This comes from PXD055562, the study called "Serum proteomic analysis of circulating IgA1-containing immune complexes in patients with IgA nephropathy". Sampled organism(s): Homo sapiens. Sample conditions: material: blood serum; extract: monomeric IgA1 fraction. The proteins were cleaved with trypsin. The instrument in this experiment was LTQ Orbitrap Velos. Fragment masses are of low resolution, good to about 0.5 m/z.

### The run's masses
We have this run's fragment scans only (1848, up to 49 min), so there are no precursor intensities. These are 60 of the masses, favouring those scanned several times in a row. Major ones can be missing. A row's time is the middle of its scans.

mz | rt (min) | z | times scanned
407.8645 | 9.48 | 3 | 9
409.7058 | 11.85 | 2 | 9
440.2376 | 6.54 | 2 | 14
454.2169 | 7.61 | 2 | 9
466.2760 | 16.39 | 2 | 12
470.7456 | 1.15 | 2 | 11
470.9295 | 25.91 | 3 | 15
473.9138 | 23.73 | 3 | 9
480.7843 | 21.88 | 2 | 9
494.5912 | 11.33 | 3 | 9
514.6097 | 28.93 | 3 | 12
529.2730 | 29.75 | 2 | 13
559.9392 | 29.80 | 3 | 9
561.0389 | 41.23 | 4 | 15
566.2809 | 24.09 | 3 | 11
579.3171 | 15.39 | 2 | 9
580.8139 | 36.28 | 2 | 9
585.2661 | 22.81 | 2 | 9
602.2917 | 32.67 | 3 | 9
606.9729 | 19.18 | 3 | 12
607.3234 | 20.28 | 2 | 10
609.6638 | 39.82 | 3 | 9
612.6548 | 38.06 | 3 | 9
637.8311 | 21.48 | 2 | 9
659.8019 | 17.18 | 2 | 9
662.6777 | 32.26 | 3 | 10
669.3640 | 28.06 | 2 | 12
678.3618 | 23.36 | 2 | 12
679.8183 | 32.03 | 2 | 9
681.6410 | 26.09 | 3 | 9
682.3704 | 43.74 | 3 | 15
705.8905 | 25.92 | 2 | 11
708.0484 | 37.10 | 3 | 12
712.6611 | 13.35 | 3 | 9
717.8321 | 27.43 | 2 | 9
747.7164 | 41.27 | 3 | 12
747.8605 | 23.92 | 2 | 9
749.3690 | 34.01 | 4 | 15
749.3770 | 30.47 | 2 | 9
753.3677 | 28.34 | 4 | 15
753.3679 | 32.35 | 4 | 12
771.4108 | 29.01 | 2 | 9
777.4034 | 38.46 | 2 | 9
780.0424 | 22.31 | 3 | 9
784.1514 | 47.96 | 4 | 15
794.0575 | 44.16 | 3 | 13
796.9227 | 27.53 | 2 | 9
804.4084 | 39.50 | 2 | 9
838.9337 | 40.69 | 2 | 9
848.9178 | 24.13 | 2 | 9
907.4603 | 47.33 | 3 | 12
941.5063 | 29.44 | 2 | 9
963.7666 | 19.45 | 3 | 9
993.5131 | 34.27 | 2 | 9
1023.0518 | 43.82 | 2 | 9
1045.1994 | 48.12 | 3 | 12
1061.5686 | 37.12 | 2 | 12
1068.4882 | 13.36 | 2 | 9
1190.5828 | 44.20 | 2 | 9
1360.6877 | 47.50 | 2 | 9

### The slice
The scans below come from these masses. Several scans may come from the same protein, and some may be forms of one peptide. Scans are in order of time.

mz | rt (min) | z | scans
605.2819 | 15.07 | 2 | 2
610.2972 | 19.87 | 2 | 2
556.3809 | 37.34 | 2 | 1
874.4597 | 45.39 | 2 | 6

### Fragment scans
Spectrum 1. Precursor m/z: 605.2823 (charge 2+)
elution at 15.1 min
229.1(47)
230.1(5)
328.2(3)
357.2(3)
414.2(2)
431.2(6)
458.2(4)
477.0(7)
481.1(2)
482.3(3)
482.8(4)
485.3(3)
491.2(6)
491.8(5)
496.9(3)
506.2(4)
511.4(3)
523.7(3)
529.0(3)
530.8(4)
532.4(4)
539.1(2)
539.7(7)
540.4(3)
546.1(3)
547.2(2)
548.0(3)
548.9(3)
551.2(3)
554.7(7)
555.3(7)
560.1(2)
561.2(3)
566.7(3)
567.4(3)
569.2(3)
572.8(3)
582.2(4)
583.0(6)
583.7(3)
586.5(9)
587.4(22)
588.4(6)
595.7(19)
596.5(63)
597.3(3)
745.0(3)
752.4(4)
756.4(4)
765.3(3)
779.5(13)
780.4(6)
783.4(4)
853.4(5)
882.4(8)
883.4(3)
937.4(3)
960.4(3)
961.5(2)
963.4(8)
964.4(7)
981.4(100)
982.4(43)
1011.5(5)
Candidate: TPECPSHTQPL - almost certain, 99%
From: Immunoglobulin delta heavy chain (P0DOX3) (or a close relative)
Annotated peaks:
- 981.4: b9
- 596.5: prec-H2O++
- 229.1: y2
- 982.4: b9 isotope
- 779.5: y7
- 882.4: y8
- 963.4: b9-H2O
- 431.2: b4
- 780.4: y7 isotope
- 853.4: b8
- 1011.5: y9
- 752.4: b7
- 458.2: y4
- 883.4: y8 isotope
- 328.2: b3
- 357.2: y3

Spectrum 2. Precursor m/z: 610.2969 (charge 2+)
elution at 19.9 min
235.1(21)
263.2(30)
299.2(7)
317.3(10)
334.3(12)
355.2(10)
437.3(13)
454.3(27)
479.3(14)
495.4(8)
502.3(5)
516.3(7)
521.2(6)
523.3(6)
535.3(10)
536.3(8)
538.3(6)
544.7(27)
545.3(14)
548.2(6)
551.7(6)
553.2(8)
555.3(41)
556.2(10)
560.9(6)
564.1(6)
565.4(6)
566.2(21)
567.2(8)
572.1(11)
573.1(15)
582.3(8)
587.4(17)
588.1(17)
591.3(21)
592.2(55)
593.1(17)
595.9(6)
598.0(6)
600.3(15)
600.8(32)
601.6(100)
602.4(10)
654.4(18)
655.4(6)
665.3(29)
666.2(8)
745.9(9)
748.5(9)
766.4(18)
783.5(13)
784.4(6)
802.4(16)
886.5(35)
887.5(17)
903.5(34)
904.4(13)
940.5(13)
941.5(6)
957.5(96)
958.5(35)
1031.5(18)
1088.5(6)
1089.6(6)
Candidate: VYACEVTHQGL - highly likely, 90%
From: Immunoglobulin kappa constant (IGKC, P01834) (or a close relative)
Annotated peaks:
- 601.6: prec-H2O++
- 957.5: y9
- 555.3: y5
- 886.5: y8
- 958.5: y9 isotope
- 903.5: b8
- 263.2: b2
- 665.3: b6
- 454.3: y4
- 566.2: b5
- 235.1: a2
- 766.4: b7
- 654.4: y6
- 1031.5: b9
- 887.5: y8 isotope
- 479.3: y9++
- 904.4: b8 isotope
- 783.5: y7
- 437.3: b4 or y4-NH3
- 940.5: y9-NH3
- 334.3: b3
- 317.3: y3
- 556.2: y5 isotope
- 748.5: b7-H2O
- 567.2: b5 isotope
- 666.2: b6 isotope
- 516.3: b9++
- 299.2: y3-H2O
- 655.4: y6 isotope
- 941.5: y9-NH3 isotope
- 548.2: b5-H2O
- 784.4: y7 isotope
- 560.9: y10++
- 1088.5: b10

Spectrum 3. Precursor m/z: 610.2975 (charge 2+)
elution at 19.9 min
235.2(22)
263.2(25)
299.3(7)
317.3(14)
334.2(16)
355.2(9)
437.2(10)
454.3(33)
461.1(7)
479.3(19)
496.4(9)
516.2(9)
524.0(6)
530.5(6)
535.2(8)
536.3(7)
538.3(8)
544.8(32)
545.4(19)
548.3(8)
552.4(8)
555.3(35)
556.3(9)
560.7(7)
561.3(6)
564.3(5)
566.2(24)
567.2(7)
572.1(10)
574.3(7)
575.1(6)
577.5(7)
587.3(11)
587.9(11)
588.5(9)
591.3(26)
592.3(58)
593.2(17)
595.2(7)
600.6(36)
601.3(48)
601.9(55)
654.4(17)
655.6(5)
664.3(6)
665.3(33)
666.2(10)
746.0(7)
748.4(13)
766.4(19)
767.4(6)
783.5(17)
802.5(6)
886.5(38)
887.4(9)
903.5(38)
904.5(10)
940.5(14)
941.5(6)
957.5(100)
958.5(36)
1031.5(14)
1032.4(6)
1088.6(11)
Same precursor as scan 2 and at about the same time. Recurring here: scan 2's y4, y5, y6, y7, y8, y9, y9++ and y10++.
Candidate: VYACEVTHQGL - highly likely, 90%
From: Immunoglobulin kappa constant (IGKC, P01834) (or a close relative)
Annotated peaks:
- 957.5: y9
- 601.3: prec-H2O++
- 903.5: b8
- 886.5: y8
- 958.5: y9 isotope
- 555.3: y5
- 665.3: b6
- 454.3: y4
- 544.8: b10++
- 263.2: b2
- 566.2: b5
- 235.2: a2
- 479.3: y9++
- 766.4: b7
- 654.4: y6
- 783.5: y7
- 334.2: b3
- 1031.5: b9
- 317.3: y3
- 940.5: y9-NH3
- 748.4: b7-H2O
- 1088.6: b10
- 904.5: b8 isotope
- 437.2: b4
- 666.2: b6 isotope
- 887.4: y8 isotope
- 556.3: y5 isotope
- 538.3: y5-NH3 or a5
- 548.3: b5-H2O
- 567.2: b5 isotope
- 299.3: y3-H2O
- 560.7: y10++
- 941.5: y9-NH3 isotope
- 767.4: b7 isotope
- 1032.4: b9 isotope
- 655.6: y6 isotope

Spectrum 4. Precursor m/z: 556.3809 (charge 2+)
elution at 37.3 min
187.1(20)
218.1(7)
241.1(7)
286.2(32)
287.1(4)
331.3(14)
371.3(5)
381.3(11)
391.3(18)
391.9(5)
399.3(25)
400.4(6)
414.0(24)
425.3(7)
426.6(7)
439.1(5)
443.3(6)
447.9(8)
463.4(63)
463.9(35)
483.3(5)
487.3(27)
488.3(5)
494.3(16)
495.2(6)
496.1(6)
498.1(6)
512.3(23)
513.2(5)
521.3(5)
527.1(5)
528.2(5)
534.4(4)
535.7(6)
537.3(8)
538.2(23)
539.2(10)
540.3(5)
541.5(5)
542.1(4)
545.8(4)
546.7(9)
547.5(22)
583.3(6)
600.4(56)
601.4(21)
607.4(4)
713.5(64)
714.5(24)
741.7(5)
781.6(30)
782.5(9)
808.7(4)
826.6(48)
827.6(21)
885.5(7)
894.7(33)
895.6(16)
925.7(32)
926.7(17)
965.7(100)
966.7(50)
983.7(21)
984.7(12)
Candidate: SVVLLLRLAK - almost certain, 99%
From: Albumin (ALB, P02768)
Annotated peaks:
- 965.7: b9
- 713.5: y6
- 463.4: y8++
- 600.4: y5
- 966.7: b9 isotope
- 826.6: y7
- 894.7: b8
- 286.2: b3
- 925.7: y8
- 781.6: b7
- 487.3: y4
- 399.3: b4
- 714.5: y6 isotope
- 414.0: y7++
- 512.3: b5
- 547.5: prec-H2O++
- 601.4: y5 isotope
- 827.6: y7 isotope
- 187.1: b2
- 391.3: b7++
- 926.7: y8 isotope
- 494.3: b5-H2O
- 895.6: b8 isotope
- 331.3: y3
- 381.3: b4-H2O
- 782.5: b7 isotope
- 218.1: y2
- 495.2: b5-H2O isotope
- 400.4: b4 isotope
- 583.3: y5-NH3
- 513.2: b5 isotope
- 371.3: a4
- 488.3: y4 isotope
- 607.4: b6-H2O

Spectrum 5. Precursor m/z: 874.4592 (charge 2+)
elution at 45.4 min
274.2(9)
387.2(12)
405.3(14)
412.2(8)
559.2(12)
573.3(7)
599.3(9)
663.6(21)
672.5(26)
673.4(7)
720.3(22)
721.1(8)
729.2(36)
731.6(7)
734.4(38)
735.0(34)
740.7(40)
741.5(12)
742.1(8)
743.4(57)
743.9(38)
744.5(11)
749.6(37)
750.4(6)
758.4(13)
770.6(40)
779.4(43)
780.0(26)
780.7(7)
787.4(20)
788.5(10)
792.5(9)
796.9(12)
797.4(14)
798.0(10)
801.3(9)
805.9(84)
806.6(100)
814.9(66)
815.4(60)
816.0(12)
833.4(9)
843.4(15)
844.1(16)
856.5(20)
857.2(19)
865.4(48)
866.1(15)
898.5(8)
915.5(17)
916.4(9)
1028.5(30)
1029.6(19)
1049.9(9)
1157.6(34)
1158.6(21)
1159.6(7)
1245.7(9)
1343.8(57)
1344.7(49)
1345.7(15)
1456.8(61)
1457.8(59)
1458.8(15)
Candidate: FDPAKLDQIESVITAT - almost certain, 99%
From: Inter-alpha-trypsin inhibitor heavy chain H2 (ITIH2, P19823)
Annotated peaks:
- 814.9: b15++
- 1456.8: b13
- 1457.8: b13 isotope
- 743.4: y14++
- 1343.8: b12
- 1344.7: b12 isotope
- 865.4: prec-H2O++
- 779.4: b14++
- 729.2: b13++
- 1157.6: b10
- 1028.5: b9
- 672.5: b6
- 720.3: y7
- 1158.6: b10 isotope
- 787.4: b7
- 1029.6: b9 isotope
- 915.5: b8
- 405.3: y4
- 559.2: b5
- 387.2: y4-H2O
- 788.5: b7 isotope
- 833.4: y8
- 801.3: y15++
- 274.2: y3-H2O
- 916.4: b8 isotope
- 898.5: b8-NH3
- 721.1: y7 isotope
- 573.3: y6-H2O
- 673.4: b6 isotope

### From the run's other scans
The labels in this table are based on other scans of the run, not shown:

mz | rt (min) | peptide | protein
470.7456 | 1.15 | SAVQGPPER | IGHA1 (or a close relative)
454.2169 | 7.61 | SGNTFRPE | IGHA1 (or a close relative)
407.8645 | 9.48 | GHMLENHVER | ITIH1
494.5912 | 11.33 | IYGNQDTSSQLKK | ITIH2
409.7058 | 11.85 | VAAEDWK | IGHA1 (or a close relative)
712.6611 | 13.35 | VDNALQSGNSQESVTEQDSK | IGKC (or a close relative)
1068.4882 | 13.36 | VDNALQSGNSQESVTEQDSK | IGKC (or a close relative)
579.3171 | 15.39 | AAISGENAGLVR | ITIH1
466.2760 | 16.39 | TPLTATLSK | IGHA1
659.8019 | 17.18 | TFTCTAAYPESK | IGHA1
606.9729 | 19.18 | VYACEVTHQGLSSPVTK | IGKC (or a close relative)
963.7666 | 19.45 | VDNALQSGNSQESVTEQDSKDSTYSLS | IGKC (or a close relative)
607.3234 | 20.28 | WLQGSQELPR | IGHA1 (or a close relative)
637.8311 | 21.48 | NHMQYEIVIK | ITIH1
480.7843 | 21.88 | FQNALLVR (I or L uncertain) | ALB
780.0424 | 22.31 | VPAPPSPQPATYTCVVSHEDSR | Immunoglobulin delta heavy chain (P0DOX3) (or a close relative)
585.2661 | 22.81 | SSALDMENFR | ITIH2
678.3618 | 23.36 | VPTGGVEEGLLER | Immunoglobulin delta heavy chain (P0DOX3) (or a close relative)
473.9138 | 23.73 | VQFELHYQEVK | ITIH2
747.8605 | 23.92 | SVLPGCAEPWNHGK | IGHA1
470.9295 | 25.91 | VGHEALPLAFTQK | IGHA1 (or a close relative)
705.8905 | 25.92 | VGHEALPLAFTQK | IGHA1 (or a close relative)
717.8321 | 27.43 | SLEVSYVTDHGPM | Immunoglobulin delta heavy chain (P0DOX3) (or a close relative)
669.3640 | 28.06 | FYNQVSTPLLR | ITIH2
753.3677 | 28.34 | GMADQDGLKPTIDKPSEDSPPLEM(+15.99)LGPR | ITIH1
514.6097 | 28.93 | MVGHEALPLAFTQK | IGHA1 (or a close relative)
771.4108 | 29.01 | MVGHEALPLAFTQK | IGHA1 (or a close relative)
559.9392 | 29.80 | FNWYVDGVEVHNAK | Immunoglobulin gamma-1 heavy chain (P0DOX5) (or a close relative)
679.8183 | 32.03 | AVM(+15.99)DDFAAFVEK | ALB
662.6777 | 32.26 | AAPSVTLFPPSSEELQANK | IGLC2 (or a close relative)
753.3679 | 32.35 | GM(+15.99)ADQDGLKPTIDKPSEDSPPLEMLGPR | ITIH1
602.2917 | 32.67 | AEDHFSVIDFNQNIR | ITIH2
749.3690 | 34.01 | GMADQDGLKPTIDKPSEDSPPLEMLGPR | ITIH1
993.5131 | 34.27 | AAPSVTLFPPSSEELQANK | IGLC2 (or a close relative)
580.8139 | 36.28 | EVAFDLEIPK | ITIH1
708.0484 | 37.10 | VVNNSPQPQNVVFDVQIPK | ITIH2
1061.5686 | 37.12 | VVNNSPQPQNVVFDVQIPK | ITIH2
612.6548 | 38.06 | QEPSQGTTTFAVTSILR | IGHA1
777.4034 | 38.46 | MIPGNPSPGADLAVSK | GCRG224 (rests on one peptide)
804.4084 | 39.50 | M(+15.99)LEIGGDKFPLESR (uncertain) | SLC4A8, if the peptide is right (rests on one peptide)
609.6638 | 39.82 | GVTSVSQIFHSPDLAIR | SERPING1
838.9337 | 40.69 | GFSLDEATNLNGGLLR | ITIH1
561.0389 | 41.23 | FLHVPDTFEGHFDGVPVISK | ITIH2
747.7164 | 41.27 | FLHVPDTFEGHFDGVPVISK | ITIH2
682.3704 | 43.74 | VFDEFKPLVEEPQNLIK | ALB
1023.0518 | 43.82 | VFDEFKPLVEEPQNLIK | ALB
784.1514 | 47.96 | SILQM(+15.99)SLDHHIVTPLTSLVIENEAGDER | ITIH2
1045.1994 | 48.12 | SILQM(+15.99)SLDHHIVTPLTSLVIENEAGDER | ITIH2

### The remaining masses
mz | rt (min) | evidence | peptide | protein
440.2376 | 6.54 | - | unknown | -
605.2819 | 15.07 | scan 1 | TPECPSHTQPL | Immunoglobulin delta heavy chain (P0DOX3) (or a close relative)
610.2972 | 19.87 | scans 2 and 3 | VYACEVTHQGL | IGKC (or a close relative)
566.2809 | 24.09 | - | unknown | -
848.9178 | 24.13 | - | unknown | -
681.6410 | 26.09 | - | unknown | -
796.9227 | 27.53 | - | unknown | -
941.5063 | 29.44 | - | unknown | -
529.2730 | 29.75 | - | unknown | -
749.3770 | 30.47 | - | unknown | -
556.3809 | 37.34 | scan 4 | SVVLLLRLAK | ALB
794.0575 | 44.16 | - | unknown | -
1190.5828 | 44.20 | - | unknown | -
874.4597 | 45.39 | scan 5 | FDPAKLDQIESVITAT | ITIH2
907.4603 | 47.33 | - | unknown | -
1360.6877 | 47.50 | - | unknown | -